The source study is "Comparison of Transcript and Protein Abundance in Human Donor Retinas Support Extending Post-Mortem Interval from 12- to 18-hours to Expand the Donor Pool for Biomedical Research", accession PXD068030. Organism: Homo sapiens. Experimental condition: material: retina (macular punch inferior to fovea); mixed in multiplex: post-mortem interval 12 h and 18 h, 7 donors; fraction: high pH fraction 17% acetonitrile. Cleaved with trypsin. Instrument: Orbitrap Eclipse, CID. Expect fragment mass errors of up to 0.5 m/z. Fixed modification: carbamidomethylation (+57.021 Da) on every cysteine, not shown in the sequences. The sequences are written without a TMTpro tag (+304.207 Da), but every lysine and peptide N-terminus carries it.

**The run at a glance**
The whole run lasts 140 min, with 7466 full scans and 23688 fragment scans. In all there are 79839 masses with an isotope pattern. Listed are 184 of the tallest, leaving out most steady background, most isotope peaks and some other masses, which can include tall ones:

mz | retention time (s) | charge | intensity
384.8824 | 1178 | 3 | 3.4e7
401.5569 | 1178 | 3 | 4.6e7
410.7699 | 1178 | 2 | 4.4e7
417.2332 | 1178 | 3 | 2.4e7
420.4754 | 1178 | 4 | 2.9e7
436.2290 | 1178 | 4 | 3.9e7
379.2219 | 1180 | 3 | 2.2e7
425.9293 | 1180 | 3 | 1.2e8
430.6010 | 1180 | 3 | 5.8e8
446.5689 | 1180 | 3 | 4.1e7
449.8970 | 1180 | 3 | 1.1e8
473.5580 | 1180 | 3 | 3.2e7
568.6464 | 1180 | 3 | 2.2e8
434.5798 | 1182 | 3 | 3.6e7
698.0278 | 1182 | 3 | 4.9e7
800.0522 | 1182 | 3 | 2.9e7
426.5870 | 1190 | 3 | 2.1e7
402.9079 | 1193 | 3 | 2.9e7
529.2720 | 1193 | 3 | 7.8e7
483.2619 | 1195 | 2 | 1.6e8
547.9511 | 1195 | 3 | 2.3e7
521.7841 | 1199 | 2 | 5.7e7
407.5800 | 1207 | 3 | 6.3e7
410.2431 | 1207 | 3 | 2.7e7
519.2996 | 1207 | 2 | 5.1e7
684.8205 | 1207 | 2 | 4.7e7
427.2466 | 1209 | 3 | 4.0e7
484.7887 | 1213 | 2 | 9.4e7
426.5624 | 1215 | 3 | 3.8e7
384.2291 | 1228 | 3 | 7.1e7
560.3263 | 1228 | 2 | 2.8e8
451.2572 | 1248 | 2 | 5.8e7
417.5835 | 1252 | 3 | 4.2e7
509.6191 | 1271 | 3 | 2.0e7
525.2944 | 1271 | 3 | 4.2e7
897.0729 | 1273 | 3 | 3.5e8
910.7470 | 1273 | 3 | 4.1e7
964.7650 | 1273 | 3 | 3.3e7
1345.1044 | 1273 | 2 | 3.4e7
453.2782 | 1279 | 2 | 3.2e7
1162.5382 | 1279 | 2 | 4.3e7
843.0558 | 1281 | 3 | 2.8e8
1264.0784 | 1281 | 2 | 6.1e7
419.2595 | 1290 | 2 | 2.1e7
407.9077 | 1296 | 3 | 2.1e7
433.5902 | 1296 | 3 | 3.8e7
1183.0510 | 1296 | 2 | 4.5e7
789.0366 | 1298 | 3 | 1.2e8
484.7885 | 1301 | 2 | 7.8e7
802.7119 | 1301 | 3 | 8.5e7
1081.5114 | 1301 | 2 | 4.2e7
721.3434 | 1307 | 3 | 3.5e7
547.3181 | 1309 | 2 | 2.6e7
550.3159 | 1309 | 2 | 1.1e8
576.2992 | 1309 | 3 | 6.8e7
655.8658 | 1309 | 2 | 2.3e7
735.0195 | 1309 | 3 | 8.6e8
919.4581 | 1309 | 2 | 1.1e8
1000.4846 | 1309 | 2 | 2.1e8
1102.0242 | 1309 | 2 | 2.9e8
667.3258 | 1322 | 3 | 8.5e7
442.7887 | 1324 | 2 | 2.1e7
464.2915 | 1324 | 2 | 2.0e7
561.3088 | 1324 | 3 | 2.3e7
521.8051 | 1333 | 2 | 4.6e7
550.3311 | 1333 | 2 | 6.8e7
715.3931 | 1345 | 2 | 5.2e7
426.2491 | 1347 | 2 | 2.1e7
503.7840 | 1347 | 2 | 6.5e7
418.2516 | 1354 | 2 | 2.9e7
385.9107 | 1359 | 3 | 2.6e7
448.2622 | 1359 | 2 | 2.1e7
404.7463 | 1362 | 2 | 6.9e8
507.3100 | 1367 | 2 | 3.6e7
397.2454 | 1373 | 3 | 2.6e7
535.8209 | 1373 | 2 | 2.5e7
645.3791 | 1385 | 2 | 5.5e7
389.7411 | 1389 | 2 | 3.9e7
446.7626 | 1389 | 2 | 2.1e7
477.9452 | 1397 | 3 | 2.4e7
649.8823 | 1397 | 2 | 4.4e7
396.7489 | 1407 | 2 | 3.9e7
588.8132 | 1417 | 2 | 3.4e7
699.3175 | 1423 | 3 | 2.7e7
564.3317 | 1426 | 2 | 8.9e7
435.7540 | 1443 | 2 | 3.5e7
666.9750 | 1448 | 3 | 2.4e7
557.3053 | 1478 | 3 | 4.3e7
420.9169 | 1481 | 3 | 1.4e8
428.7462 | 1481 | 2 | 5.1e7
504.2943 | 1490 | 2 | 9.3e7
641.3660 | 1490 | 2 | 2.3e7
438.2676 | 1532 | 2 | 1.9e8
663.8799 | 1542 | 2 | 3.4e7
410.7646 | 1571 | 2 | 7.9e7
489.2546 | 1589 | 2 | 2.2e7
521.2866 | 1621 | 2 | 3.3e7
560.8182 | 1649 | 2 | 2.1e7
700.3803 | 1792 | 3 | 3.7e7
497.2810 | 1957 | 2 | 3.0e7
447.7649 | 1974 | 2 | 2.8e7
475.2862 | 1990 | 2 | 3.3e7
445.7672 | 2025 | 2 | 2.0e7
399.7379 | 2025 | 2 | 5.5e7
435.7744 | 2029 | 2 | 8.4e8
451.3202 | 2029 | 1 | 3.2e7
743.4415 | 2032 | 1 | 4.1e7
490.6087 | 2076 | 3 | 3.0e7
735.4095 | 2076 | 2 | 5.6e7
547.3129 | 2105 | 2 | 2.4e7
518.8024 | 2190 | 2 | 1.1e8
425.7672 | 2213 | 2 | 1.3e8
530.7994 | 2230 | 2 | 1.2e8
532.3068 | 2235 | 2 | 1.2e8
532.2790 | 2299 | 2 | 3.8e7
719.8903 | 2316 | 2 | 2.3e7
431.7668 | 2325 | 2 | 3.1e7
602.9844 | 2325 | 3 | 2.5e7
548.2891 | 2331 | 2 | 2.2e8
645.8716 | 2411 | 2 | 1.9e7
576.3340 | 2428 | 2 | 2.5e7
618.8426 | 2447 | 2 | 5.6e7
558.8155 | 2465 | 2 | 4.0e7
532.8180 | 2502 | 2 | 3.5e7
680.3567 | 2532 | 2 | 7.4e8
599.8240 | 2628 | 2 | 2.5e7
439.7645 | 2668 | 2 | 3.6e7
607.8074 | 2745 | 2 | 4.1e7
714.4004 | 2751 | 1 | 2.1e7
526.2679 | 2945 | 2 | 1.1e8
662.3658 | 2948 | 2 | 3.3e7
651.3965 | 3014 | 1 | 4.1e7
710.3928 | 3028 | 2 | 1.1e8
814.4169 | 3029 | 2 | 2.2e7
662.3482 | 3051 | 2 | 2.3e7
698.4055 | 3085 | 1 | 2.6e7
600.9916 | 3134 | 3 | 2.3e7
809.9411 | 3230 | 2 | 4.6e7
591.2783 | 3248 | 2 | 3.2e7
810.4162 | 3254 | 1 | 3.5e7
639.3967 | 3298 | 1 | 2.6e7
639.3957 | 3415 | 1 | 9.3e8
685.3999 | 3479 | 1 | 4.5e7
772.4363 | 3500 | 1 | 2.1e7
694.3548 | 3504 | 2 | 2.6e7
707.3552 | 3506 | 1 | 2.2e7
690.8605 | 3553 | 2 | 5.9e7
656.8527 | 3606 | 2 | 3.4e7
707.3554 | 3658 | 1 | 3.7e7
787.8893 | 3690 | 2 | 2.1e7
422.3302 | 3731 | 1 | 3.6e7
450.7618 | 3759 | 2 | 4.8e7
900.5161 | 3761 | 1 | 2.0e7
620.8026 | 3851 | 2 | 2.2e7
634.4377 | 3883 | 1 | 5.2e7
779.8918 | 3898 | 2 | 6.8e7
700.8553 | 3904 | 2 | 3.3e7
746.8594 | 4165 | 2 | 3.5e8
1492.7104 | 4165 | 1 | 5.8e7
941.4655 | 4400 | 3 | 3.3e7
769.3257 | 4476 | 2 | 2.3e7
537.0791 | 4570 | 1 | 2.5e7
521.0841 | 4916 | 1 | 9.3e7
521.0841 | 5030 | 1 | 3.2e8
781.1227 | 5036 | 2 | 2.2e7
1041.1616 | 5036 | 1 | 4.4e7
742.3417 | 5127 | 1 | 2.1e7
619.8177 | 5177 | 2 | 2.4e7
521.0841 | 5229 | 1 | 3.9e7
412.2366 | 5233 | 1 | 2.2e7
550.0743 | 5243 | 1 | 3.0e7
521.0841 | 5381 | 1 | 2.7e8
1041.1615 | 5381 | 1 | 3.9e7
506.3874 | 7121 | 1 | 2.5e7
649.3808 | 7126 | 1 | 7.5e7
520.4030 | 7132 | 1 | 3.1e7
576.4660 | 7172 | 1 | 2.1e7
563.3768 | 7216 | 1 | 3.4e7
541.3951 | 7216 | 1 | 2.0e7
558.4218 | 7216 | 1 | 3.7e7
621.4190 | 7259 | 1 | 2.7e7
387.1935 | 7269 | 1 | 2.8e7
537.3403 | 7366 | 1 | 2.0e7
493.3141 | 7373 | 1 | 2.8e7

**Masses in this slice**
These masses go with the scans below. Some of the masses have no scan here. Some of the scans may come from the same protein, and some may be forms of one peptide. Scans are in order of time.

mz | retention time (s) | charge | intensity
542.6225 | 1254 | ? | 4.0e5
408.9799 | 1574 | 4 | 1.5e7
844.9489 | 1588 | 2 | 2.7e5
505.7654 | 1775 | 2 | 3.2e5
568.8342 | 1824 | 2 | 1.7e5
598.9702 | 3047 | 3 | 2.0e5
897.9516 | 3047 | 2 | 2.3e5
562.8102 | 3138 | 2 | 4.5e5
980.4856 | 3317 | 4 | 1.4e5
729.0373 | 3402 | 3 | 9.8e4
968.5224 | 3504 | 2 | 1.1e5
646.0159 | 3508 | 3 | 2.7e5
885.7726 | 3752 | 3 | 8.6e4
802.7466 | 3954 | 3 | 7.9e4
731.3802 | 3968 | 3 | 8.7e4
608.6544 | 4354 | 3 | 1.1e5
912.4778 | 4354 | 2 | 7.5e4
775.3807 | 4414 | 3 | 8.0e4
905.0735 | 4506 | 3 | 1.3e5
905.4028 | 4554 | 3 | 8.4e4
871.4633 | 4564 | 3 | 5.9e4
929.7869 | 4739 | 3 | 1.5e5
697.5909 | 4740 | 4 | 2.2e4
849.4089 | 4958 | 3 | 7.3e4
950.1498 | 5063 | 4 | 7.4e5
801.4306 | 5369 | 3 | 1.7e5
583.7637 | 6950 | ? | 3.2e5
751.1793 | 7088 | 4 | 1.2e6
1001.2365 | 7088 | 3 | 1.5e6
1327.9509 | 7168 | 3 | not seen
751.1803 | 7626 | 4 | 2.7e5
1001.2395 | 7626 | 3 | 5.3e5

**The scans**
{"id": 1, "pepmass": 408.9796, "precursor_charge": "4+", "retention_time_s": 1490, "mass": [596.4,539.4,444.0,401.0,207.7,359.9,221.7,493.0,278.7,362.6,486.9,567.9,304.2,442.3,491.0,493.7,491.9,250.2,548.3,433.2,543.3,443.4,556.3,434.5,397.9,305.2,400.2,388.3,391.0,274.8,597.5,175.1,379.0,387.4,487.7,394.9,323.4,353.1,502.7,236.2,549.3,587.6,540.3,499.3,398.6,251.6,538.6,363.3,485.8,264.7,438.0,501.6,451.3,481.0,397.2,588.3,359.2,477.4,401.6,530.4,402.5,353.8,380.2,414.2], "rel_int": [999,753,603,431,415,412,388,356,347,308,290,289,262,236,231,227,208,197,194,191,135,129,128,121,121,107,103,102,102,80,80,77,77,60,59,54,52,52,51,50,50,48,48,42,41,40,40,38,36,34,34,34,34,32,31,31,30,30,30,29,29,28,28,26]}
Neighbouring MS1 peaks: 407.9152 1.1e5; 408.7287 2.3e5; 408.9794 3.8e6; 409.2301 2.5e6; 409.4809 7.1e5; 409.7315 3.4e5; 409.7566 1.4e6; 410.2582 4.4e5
Assigned peaks: y1 (175.1); y2 (304.2); y3 (433.2); y4 (548.3); y4++ (274.8); y5++ (491.0); y6++ (539.4); y6+++ (359.9); y7++ (567.9); y8++ (596.4); b1 (442.3); b1++ (221.7); b2 (499.3); b2++ (250.2); b3 (556.3); b3++ (278.7); b5++ (543.3); b5+++ (362.6); b6+++ (401.0); b7+++ (444.0); y4 isotope (549.3)
Likeliest peptide: HGGPKDEER (0.99)

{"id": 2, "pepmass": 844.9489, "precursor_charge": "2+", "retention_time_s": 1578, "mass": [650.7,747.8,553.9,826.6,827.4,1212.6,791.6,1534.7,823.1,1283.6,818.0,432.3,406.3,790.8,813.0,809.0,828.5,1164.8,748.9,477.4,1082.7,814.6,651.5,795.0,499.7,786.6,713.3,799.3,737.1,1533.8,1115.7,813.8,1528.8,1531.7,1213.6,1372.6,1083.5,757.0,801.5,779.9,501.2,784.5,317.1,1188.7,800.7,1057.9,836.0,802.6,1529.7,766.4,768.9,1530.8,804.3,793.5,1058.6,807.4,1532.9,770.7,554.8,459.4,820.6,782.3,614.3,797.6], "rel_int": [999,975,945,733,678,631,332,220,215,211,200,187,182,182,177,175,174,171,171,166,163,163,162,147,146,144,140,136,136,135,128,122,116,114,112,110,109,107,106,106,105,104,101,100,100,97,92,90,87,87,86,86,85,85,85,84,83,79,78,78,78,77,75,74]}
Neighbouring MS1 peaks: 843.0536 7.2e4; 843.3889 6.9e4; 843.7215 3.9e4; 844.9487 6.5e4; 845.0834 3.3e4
Assigned peaks: y3 (317.1); y4 (432.3); y11 (1058.6); y12 (1115.7); y13 (1212.6); y14 (1283.6); b1 (406.3); b2 (477.4); b12 (1372.6); b2-H2O (459.4); b4-NH3 (614.3); prec-H2O++ (836.0); y13 isotope (1213.6)
Likeliest peptide: TAPGPATTQAGDAAR (0.90)

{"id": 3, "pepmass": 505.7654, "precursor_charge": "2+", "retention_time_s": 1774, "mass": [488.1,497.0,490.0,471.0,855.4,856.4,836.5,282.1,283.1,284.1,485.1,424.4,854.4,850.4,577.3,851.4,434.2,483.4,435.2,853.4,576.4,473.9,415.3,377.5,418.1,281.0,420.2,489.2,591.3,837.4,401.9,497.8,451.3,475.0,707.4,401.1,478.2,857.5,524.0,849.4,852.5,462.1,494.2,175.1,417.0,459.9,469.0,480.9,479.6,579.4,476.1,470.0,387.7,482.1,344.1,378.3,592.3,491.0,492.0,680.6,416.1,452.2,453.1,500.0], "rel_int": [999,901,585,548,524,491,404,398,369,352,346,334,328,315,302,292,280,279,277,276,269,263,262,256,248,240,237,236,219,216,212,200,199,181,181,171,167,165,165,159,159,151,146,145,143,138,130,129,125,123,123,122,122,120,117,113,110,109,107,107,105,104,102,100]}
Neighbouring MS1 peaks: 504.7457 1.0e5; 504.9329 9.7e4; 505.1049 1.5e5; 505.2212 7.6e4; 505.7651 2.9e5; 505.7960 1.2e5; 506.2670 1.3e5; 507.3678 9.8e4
Assigned peaks: no assignments
Likeliest peptide: no peptide assigned

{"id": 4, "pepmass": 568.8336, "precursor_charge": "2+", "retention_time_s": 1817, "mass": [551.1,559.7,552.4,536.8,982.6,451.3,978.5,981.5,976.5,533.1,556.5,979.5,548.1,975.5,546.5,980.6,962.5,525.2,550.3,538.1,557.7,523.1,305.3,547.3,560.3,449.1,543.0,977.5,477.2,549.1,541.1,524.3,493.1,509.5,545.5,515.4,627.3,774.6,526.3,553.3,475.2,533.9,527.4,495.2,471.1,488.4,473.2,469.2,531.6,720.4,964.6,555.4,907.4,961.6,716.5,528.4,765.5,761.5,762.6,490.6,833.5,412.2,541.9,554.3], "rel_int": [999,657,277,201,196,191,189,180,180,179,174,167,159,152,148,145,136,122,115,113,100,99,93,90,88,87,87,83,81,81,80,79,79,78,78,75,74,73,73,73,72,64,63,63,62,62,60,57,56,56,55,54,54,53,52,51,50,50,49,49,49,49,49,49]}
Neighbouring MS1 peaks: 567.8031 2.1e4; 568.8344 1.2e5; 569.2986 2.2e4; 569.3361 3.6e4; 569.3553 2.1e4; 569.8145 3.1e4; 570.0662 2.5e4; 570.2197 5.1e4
Assigned peaks: y4 (488.4); y7 (761.5); b2 (477.2); b3 (548.1); b5 (720.4); b6 (833.5); b7 (962.5); a2 (449.1); prec-H2O++ (559.7)
Likeliest peptide: ATATALER (0.90)

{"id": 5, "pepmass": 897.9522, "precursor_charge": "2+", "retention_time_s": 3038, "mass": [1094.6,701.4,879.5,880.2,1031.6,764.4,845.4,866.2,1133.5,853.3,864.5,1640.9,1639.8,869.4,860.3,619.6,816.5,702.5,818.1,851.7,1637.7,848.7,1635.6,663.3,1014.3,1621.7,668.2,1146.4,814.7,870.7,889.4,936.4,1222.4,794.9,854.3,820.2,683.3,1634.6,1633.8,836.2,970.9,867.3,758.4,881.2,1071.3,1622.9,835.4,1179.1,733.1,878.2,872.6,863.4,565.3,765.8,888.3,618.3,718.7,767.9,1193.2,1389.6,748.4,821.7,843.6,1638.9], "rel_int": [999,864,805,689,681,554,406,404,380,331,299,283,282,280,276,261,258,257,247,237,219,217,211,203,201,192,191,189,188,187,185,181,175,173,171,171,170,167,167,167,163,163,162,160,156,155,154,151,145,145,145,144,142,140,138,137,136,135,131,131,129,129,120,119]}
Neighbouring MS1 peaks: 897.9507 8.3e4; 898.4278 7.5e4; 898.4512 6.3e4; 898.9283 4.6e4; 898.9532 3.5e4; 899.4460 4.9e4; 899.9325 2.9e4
Assigned peaks: y5 (701.4); y6 (816.5); y8 (1031.6); y9 (1146.4); y11 (1389.6); b4 (764.4); b7 (1094.6); a5 (864.5); y5 isotope (702.5)
Likeliest peptide: TNEDQSDQLVWR (0.99)

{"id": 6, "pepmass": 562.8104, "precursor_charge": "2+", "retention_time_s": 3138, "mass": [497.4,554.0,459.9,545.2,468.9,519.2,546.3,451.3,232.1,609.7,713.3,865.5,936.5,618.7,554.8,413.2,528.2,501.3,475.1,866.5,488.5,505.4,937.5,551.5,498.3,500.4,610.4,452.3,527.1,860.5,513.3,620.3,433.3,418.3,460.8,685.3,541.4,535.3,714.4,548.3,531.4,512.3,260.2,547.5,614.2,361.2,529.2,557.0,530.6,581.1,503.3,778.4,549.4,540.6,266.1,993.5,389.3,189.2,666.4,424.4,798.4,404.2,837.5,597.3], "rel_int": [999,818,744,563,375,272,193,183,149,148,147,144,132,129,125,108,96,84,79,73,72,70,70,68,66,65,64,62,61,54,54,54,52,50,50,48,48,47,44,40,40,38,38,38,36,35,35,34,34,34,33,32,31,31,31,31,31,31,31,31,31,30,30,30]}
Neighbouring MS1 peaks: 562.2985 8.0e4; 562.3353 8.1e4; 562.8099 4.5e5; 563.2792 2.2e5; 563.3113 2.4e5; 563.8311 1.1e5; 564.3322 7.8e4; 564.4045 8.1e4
Assigned peaks: y2 (189.2); y3 (260.2); y5 (404.2); b1 (418.3); b5 (778.4); b6 (865.5); b7 (936.5); b8 (993.5); prec-H2O++ (554.0); b6 isotope (866.5); b7 isotope (937.5)
Likeliest peptide: ISDTGSAGL (0.90)

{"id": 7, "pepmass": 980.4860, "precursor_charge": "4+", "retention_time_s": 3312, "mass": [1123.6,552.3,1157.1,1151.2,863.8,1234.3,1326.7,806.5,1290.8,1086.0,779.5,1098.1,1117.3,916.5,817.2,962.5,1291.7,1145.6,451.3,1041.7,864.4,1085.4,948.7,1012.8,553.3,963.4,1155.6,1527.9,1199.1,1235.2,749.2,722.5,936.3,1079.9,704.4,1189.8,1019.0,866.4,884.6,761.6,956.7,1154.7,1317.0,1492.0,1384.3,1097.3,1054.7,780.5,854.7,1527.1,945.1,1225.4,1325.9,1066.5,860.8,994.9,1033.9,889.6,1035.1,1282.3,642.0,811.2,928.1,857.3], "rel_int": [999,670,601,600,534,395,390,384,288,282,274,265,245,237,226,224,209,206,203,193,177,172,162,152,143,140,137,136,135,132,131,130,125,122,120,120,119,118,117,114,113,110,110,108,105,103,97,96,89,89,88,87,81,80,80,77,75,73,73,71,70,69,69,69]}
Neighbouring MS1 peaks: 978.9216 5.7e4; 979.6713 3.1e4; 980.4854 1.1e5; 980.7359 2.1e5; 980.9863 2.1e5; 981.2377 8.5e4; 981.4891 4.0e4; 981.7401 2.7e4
Assigned peaks: y1 (451.3); y2 (552.3); y4 (722.5); y5 (779.5); y6 (866.4); y19++ (1097.3); y20++ (1154.7); b6++ (642.0); b8++ (749.2); b10++ (863.8); b13++ (1033.9); b14++ (1098.1); b17++ (1234.3); b18++ (1290.8); b22++ (1492.0); b23++ (1527.1); y4-H2O (704.4); y5-H2O (761.6); y2 isotope (553.3); y5 isotope (780.5)
Likeliest peptide: EDEKGDDVDDPENQNSALADTDASGGLTK (0.99)

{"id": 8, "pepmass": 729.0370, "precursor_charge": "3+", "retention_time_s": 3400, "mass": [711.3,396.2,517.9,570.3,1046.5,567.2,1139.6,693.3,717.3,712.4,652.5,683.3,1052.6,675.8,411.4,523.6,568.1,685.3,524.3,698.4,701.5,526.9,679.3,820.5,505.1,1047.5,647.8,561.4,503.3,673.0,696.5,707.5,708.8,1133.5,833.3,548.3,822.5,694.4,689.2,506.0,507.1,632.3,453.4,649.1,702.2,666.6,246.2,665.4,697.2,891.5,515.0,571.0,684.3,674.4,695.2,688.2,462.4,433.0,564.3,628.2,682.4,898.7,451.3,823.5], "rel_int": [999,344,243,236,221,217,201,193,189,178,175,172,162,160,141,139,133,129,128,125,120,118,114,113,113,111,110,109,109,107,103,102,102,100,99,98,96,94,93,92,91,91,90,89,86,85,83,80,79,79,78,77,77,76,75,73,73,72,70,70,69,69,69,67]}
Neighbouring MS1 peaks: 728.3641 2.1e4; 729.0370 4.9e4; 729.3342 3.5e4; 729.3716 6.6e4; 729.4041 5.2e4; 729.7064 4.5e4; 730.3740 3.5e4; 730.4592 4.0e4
Assigned peaks: y4 (503.3); y5 (632.3); y7 (820.5); y9 (1046.5); y10 (1133.5); y10++ (567.2); y12++ (682.4); b4 (822.5); b5++ (462.4); b6 (1052.6); b7 (1139.6); b9++ (683.3); b13++ (898.7); y9 isotope (1047.5)
Likeliest peptide: EFLQTESPESTELQSR (0.90)

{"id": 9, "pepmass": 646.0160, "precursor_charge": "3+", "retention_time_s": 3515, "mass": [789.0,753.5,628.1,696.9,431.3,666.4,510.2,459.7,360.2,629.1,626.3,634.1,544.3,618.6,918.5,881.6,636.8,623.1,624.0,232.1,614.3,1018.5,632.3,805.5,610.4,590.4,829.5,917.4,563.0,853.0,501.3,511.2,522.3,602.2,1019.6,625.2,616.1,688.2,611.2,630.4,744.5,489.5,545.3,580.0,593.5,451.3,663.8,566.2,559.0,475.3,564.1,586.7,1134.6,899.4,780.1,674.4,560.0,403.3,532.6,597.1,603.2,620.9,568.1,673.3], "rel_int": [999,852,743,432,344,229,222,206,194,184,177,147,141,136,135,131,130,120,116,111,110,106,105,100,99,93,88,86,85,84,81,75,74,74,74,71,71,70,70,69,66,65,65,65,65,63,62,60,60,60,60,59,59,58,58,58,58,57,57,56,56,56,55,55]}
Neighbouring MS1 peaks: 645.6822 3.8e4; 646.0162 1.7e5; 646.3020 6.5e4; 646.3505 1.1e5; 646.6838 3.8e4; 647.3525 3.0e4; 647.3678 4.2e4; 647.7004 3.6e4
Assigned peaks: y2 (232.1); y3 (360.2); y4 (431.3); y5 (544.3); y6 (673.3); y8 (917.4); y9 (1018.5); b3 (590.4); b5 (805.5); b6 (918.5); b8 (1134.6); b9++ (632.3); b10++ (696.9); b11++ (753.5); b12++ (789.0); b13++ (853.0); b14++ (881.6); b8-H2O++ (559.0); b11-H2O++ (744.5); b12-H2O++ (780.1); b7++ or y9++ (510.2); y5 isotope (545.3)
Likeliest peptide: ALTSQLTDEELAQGR (0.99)

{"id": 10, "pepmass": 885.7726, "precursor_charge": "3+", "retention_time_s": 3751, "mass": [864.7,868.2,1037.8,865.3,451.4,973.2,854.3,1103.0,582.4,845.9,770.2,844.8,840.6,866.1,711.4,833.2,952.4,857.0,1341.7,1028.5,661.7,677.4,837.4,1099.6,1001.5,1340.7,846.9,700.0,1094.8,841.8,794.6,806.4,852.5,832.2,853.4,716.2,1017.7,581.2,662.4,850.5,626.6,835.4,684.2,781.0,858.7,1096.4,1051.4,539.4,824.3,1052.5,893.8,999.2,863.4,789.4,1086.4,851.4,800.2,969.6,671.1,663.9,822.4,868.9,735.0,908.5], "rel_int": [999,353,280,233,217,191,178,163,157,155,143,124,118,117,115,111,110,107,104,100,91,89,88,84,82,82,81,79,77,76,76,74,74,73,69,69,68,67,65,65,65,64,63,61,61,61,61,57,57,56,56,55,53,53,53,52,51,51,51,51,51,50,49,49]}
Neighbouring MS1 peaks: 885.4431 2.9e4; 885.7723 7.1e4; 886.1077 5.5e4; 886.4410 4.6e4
Assigned peaks: y1 (451.4); y2 (582.4); y3 (711.4); y4 (840.6); y6 (1099.6); y12++ (852.5); b4 (677.4); b7 (952.4); b11 (1340.7); b11++ (671.1); b14++ (844.8); b15++ (908.5); b16++ (973.2); b18++ (1103.0); y4-H2O (822.4); b13-H2O++ (770.2); b17-H2O++ (1028.5); b17++ or y16-H2O++ (1037.8); y4 isotope (841.8)
Likeliest peptide: SATLSSTESTASEMQEEMK (0.99)

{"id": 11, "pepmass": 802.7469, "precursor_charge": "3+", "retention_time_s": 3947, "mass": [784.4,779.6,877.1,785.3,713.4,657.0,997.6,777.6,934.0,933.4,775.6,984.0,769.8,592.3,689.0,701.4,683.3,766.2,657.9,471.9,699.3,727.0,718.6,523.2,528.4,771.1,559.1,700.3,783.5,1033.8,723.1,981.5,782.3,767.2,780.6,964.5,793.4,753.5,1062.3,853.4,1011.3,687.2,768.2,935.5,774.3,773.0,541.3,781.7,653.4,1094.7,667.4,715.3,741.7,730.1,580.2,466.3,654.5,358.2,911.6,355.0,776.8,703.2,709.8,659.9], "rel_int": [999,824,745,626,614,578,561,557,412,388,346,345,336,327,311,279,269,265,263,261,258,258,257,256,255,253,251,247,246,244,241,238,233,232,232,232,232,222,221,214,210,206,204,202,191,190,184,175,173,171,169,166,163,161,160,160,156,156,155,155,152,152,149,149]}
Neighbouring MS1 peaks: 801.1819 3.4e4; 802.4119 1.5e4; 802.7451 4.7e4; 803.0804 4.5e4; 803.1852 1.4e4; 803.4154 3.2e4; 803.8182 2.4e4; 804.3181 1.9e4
Assigned peaks: y4 (541.3); y6 (782.3); y7 (853.4); y8 (981.5); y9 (1094.7); b5++ (471.9); b6++ (528.4); b7++ (592.3); b8++ (657.0); b9++ (713.4); b10++ (777.6); b12++ (877.1); b13++ (933.4); b14++ (997.6); b15++ (1062.3); y4-H2O (523.2)
Likeliest peptide: LHEEEIQELQAQIQEQH (0.99)

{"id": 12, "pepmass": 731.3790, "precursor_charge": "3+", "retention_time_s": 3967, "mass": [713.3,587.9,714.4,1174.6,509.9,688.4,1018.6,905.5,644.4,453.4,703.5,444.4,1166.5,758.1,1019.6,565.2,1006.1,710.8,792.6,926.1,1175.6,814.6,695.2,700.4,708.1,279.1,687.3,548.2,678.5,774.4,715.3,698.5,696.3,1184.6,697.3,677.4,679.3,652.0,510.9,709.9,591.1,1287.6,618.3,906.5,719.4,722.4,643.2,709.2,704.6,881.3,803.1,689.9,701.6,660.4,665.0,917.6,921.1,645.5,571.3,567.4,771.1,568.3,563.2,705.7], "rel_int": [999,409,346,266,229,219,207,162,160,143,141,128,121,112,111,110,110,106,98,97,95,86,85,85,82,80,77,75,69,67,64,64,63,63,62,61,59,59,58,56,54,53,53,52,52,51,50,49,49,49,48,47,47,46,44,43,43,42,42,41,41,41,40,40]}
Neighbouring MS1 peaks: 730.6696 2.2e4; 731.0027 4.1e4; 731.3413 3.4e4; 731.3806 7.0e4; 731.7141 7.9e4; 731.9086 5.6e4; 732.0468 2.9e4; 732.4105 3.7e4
Assigned peaks: y4 (565.2); y5 (678.5); y10 (1174.6); y10++ (587.9); b2 (563.2); b4 (792.6); b6 (1018.6); b6++ (509.9); b11++ (758.1); b12++ (814.6); y5-H2O (660.4); y7++ or b5++ (453.4); y11++ or b9++ (644.4); y7 or b5 (905.5); b6 isotope (1019.6); y10 isotope (1175.6)
Likeliest peptide: EEQTILPGDNLITECR (0.99)

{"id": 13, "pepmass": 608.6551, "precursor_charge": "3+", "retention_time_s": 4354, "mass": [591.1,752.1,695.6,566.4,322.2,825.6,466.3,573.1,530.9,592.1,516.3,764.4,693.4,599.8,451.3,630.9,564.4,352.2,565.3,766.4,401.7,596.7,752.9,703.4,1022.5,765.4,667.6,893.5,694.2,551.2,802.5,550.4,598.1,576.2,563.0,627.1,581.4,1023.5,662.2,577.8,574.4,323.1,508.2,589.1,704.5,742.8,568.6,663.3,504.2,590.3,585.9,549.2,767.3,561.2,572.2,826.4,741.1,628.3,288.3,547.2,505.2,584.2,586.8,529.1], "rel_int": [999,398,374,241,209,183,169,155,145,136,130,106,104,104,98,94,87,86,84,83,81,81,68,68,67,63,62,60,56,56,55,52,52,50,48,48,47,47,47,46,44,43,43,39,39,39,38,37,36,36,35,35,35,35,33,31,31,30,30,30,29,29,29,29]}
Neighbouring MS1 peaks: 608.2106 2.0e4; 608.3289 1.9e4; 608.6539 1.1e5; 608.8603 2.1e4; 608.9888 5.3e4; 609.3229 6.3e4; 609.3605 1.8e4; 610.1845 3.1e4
Assigned peaks: y2 (322.2); y4 (564.4); y5 (693.4); y6 (764.4); y7 (893.5); y8 (1022.5); b2 (504.2); b4 (703.4); b4++ (352.2); b5 (802.5); b6++ (466.3); b7++ (530.9); b8++ (566.4); b9++ (630.9); b10++ (695.6); b11++ (752.1); b12++ (825.6); y5 isotope (694.2); b4 isotope (704.5); y6 isotope (765.4); y8 isotope (1023.5)
Likeliest peptide: AQAQVEEAEELFR (0.90)

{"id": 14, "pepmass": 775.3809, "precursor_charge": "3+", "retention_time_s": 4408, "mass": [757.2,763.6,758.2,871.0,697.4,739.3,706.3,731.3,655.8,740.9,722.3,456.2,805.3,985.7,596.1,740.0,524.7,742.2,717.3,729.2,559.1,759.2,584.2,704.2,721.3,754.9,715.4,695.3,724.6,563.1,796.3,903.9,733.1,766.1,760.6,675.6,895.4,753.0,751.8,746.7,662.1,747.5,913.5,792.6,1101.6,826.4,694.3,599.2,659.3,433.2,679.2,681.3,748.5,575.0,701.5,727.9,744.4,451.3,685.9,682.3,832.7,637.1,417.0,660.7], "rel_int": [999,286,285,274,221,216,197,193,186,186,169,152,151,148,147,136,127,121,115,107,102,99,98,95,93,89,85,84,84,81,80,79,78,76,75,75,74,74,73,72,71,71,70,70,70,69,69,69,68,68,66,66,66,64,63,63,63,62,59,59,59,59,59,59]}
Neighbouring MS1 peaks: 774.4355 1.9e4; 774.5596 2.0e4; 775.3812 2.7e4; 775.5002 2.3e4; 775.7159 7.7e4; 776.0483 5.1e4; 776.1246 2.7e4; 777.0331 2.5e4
Assigned peaks: y4 (456.2); y5 (584.2); y6 (697.4); y7 (826.4); y8 (913.5); b9++ (655.8); b10++ (706.3); b13++ (871.0); b15++ (985.7); b11-H2O++ (740.9)
Likeliest peptide: TEETATEMLTSELQTQAH (0.90)

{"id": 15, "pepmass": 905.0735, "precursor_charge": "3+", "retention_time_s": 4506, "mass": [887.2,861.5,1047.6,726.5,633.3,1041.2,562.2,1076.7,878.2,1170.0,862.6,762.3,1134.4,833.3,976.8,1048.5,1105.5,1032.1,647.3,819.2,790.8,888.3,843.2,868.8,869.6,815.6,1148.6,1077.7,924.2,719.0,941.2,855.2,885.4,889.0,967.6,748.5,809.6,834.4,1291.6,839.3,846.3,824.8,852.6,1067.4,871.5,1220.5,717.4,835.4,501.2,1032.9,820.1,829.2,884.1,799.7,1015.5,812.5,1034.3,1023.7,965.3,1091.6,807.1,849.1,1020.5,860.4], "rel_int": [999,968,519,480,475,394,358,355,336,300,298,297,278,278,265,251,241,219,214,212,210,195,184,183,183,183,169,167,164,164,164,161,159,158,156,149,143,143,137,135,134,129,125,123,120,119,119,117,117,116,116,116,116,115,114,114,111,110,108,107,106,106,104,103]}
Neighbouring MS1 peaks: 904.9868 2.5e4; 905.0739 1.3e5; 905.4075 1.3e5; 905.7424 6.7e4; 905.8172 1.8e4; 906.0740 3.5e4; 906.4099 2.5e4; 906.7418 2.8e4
Assigned peaks: y6 (562.2); y7 (633.3); y8 (762.3); y9 (833.3); y12 (1134.4); b3 (647.3); b4 (748.5); b5 (861.5); b6 (1047.6); b7 (1148.6); b10++ (726.5); b16++ (1041.2); b17++ (1076.7); b18++ (1105.5); b19++ (1170.0); b22++ (1291.6); b15-H2O++ (967.6); b16-H2O++ (1032.1); y9 isotope (834.4); b5 isotope (862.6); b6 isotope (1048.5)
Likeliest peptide: DNLTLWTSDTQGDEAEAGEGGEN (0.99)

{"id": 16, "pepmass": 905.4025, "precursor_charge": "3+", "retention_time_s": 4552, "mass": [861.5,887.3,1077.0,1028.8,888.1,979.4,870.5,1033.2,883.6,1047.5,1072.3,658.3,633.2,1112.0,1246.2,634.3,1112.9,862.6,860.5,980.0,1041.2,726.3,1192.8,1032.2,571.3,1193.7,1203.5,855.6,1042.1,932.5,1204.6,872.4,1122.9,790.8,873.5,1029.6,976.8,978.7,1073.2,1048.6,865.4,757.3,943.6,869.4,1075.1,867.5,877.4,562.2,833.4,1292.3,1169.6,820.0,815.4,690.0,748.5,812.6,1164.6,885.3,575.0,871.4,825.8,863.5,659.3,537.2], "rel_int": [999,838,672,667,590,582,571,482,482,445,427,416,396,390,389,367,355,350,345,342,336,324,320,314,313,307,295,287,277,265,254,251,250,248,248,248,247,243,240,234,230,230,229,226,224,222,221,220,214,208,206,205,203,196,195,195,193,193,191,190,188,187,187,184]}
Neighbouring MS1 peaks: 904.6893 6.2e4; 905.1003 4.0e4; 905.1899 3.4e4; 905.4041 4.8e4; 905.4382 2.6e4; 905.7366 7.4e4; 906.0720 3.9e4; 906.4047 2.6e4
Relative to scan 15, this peptide measures about 0.99 Da heavier. Shared peaks include that scan's b4, b5, b6, b17++, y6, y7 and y9.
Assigned peaks: y6 (562.2); y7 (633.2); y9 (833.4); b4 (748.5); b5 (861.5); b6 (1047.5); b11++ (790.8); b15++ (976.8); b17++ (1077.0); b14-H2O++ (932.5); b5 isotope (862.6); b6 isotope (1048.6)
Likeliest peptide: DNLTLWTSDTQ(deam)GDEAEAGEGGEN (0.60); alternatively DNLTLWTSDTQGDEAEAGEGGEN(deam) (0.10)
The fragments leave the site open.

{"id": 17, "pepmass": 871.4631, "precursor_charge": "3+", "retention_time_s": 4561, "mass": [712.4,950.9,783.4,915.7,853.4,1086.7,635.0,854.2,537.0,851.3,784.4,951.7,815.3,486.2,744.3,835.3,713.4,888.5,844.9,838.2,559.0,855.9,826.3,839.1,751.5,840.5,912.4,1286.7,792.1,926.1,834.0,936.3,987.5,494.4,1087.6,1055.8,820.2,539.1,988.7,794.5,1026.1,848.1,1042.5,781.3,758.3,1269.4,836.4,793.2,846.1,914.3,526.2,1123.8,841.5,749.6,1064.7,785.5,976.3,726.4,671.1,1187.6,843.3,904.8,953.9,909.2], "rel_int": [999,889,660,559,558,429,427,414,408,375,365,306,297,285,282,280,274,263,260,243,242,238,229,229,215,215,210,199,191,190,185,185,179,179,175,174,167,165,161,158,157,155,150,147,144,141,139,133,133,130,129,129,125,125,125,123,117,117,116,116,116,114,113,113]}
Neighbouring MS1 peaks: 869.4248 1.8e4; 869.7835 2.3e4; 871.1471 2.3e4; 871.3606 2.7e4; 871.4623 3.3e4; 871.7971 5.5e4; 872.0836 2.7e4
Assigned peaks: y4 (486.2); y6 (712.4); y7 (783.4); b6 (888.5); b7 (987.5); b8 (1086.7); b9 (1187.6); b10 (1286.7); b13++ (794.5); b14++ (851.3); b15++ (915.7); b16++ (950.9); y7 isotope (784.4); b8 isotope (1087.6)
Likeliest peptide: DPNSAVVVTVGDELEAPEPITR (0.90)

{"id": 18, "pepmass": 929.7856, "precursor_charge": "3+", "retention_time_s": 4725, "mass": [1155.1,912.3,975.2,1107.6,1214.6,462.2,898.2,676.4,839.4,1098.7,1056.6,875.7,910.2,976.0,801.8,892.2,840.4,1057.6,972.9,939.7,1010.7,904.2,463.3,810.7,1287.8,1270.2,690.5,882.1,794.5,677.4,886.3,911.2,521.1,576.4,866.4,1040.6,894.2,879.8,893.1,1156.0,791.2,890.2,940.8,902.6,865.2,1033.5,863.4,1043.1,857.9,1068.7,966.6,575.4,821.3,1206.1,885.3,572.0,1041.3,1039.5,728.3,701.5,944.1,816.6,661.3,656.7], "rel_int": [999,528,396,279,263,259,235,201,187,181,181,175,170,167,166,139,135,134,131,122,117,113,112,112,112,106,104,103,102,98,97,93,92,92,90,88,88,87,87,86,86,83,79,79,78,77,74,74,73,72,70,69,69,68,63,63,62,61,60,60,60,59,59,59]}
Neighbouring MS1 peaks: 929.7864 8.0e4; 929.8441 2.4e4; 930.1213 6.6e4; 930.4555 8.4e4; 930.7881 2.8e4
Assigned peaks: y4 (462.2); y5 (575.4); y6 (676.4); y7 (839.4); y9 (1039.5); b3 (576.4); b4 (690.5); b10 (1287.8); b13++ (810.7); b15++ (939.7); b16++ (975.2); b17++ (1056.6); y6 isotope (677.4)
Likeliest peptide: ALSNPTAQAECTAEEAYTLTEGR (0.90)

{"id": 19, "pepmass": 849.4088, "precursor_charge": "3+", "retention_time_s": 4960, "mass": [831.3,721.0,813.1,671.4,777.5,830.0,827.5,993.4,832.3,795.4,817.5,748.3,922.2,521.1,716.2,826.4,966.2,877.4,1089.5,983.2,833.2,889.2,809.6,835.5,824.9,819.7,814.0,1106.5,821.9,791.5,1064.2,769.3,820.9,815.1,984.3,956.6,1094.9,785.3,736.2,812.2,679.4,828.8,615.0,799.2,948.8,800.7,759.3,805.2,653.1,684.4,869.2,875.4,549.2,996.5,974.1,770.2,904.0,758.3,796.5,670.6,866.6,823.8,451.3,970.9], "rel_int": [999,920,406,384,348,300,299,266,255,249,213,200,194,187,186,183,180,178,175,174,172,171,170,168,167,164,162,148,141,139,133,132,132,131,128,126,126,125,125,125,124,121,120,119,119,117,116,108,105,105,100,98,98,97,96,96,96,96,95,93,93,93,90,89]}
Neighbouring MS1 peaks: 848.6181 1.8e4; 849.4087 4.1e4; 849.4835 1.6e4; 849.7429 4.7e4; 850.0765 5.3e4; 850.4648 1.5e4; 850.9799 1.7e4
Assigned peaks: y4 (549.2); y7 (922.2); y8 (993.4); y9 (1106.5); y16++ (956.6); b4 (748.3); b5 (835.5); b9++ (671.4); b10++ (721.0); b11++ (777.5); b12++ (813.1); b13++ (877.4); b16++ (1064.2)
Likeliest peptide: CVALSDYDLVLAEDEEMNR (0.90)

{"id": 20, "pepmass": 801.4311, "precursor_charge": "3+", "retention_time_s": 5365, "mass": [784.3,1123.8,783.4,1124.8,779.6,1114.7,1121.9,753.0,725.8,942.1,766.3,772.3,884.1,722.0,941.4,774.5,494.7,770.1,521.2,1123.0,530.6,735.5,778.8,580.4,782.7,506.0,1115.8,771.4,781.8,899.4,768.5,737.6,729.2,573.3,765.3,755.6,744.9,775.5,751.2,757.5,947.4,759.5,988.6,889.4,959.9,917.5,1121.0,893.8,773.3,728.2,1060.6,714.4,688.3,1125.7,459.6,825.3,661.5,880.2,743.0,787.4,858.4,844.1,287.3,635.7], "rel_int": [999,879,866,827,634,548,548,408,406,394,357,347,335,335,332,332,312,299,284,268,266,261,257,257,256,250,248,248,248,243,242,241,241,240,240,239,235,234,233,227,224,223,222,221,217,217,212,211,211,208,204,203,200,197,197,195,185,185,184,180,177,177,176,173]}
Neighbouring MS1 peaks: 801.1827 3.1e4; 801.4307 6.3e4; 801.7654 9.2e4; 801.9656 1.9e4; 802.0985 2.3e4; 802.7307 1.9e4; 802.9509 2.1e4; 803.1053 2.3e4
Assigned peaks: y4 (573.3); y4++ (287.3); y5 (688.3); y8++ (530.6); y13++ (778.8); y16++ (941.4); b2 (521.2); b6 (917.5); b7 (988.6); b13++ (858.4); b17++ (1114.7)
Likeliest peptide: SEPLDAAIIEEELDELRR (0.90)

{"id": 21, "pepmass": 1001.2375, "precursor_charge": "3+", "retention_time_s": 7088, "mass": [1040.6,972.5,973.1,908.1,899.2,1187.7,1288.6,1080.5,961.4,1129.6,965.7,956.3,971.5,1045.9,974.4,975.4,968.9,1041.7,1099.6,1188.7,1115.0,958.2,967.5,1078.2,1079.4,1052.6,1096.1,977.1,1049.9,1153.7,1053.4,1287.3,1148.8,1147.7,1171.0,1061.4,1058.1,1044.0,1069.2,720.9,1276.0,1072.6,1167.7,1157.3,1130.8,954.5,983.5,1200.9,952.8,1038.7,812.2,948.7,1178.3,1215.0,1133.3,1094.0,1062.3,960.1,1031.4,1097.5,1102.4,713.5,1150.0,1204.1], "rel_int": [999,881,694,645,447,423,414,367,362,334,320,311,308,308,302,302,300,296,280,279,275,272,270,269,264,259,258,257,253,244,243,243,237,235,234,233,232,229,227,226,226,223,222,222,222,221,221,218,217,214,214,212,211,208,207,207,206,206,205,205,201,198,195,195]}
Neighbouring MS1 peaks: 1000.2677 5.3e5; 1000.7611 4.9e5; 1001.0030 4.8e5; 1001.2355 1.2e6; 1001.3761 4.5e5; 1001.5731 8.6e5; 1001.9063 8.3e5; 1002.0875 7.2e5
Assigned peaks: y3 (713.5); y6 (1040.6); y7 (1187.7); y8 (1288.6); y20++ (1200.9); b8 (971.5); b16++ (908.1); b19++ (1080.5); b16-H2O++ (899.2); b17-H2O++ (972.5); y6 isotope (1041.7); y7 isotope (1188.7)
Likeliest peptide: AILAGGLAGGIEICITFPTEYVK (0.90)

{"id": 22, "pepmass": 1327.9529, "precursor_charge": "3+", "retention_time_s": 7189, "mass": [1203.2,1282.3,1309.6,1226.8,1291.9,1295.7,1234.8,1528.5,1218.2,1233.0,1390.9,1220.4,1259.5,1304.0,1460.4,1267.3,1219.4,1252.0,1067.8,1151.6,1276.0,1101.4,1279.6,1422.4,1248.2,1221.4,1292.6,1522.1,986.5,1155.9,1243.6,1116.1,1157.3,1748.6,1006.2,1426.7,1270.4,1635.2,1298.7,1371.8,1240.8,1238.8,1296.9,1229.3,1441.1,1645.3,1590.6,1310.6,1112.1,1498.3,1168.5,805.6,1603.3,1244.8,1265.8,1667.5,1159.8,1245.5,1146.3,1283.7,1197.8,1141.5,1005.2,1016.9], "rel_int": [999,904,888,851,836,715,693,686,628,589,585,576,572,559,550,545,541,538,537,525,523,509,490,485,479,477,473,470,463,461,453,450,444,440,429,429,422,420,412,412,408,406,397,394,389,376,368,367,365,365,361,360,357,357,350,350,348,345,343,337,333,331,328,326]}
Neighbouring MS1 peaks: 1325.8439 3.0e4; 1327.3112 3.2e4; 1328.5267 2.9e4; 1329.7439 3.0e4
Assigned peaks: b9 (1226.8); b23++ (1441.1)
Likeliest peptide: EGLELPPEGVYM(ox)VQ(deam)PQGCSDEEDHAEEPSK (0.25); alternatively EGLELPPEGVYM(ox)VQPQ(deam)GCSDEEDHAEEPSK (0.20); alternatively TNICYLSFPDSNSGCLGDTQFCFRFRQSSGR (0.15); alternatively EGLELPPEGVYMVQP(ox)QGCSDEEDHAEEPSK at M+1 (0.05)

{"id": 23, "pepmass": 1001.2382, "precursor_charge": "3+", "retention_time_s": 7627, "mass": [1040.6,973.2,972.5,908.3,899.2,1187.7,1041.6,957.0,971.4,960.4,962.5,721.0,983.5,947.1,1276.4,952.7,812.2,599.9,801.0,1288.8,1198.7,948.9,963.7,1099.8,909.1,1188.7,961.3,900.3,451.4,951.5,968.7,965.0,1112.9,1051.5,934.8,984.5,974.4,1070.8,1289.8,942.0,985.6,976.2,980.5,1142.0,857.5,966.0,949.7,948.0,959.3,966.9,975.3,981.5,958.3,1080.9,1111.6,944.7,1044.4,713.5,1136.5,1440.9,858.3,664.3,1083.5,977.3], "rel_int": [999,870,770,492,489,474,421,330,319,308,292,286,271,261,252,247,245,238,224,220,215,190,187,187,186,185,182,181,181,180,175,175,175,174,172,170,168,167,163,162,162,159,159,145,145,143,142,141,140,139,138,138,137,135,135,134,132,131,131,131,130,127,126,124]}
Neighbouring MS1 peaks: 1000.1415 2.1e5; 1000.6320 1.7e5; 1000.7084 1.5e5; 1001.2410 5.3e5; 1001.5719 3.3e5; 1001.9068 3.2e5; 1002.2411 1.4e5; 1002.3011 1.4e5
The same precursor as scan 21, but 9 min later. The peaks in common include that scan's b8, b16++, b19++, y3, y6, y7 and y8.
Assigned peaks: y1 (451.4); y3 (713.5); y6 (1040.6); y7 (1187.7); y8 (1288.8); y13++ (959.3); y16++ (1051.5); b8 (971.4); b11 (1198.7); b11++ (599.9); b12++ (664.3); b13 (1440.9); b13++ (721.0); b14++ (801.0); b15++ (857.5); b16++ (908.3); b19++ (1080.9); b22++ (1276.4); b16-H2O++ (899.2); b17-H2O++ (972.5); y6 isotope (1041.6); y7 isotope (1188.7); y8 isotope (1289.8)
Likeliest peptide: AILAGGLAGGIEICITFPTEYVK (0.99)

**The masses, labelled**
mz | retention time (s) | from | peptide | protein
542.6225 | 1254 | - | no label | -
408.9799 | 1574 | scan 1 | HGGPKDEER | SOD1
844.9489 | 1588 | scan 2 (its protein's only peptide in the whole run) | TAPGPATTQAGDAAR | SYNGR3 (rests on one peptide)
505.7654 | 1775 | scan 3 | no label | -
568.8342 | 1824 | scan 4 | ATATALER | SYNE2
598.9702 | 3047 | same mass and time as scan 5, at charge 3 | TNEDQSDQLVWR | CPNE6
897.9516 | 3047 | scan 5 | TNEDQSDQLVWR | CPNE6
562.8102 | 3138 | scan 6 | ISDTGSAGL | PDIA3
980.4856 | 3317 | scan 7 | EDEKGDDVDDPENQNSALADTDASGGLTK | AKAP12
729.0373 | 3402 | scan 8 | EFLQTESPESTELQSR | SYNE2
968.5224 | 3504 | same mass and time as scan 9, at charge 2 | ALTSQLTDEELAQGR | ME2
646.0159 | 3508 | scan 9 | ALTSQLTDEELAQGR | ME2
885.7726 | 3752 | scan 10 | SATLSSTESTASEMQEEMK | AKAP12
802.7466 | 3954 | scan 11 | LHEEEIQELQAQIQEQH | VIM
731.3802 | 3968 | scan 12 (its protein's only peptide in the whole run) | EEQTILPGDNLITECR | MOXD1 (rests on one peptide)
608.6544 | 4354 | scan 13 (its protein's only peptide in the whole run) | AQAQVEEAEELFR | KCNV2 (rests on one peptide)
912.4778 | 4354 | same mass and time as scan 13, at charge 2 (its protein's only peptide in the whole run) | AQAQVEEAEELFR | KCNV2 (rests on one peptide)
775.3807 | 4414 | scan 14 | TEETATEMLTSELQTQAH | AKAP12
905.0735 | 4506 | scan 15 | DNLTLWTSDTQGDEAEAGEGGEN | YWHAZ
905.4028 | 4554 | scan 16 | DNLTLWTSDTQ(deam)GDEAEAGEGGEN (uncertain) | YWHAZ, if the peptide is right
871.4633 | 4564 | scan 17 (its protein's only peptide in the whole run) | DPNSAVVVTVGDELEAPEPITR | SNPH (rests on one peptide)
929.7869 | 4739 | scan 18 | ALSNPTAQAECTAEEAYTLTEGR | ME2
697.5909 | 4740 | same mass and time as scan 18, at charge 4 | ALSNPTAQAECTAEEAYTLTEGR | ME2
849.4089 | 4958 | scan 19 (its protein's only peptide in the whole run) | CVALSDYDLVLAEDEEMNR | GNAI3 (or a close relative) (rests on one peptide)
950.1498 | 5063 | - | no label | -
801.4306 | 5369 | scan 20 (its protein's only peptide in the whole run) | SEPLDAAIIEEELDELRR | SYNE1 (rests on one peptide)
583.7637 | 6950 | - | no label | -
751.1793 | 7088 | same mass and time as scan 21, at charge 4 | AILAGGLAGGIEICITFPTEYVK | SLC25A1
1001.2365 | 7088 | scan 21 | AILAGGLAGGIEICITFPTEYVK | SLC25A1
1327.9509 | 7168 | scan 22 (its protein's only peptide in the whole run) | EGLELPPEGVYM(ox)VQ(deam)PQGCSDEEDHAEEPSK (only a guess) | CASZ1, if the peptide is right (rests on one peptide)
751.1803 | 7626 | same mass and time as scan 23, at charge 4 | AILAGGLAGGIEICITFPTEYVK | SLC25A1
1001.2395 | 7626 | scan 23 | AILAGGLAGGIEICITFPTEYVK | SLC25A1

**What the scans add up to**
- Scans 4 and 8: 2 peptides of Nesprin-2 (SYNE2, Q8WXH0). These scans cover residues 5578-5585 and 6619-6634 of its 6885 residues.
- Scans 7, 10 and 14: 3 peptides of A-kinase anchor protein 12 (AKAP12, Q02952). These scans cover residues 640-658, 1564-1581 and 1697-1725 of its 1782 residues.
- Scans 9 and 18: 2 peptides of NAD-dependent malic enzyme, mitochondrial (ME2, P23368). These scans cover residues 418-440 and 497-511 of its 584 residues.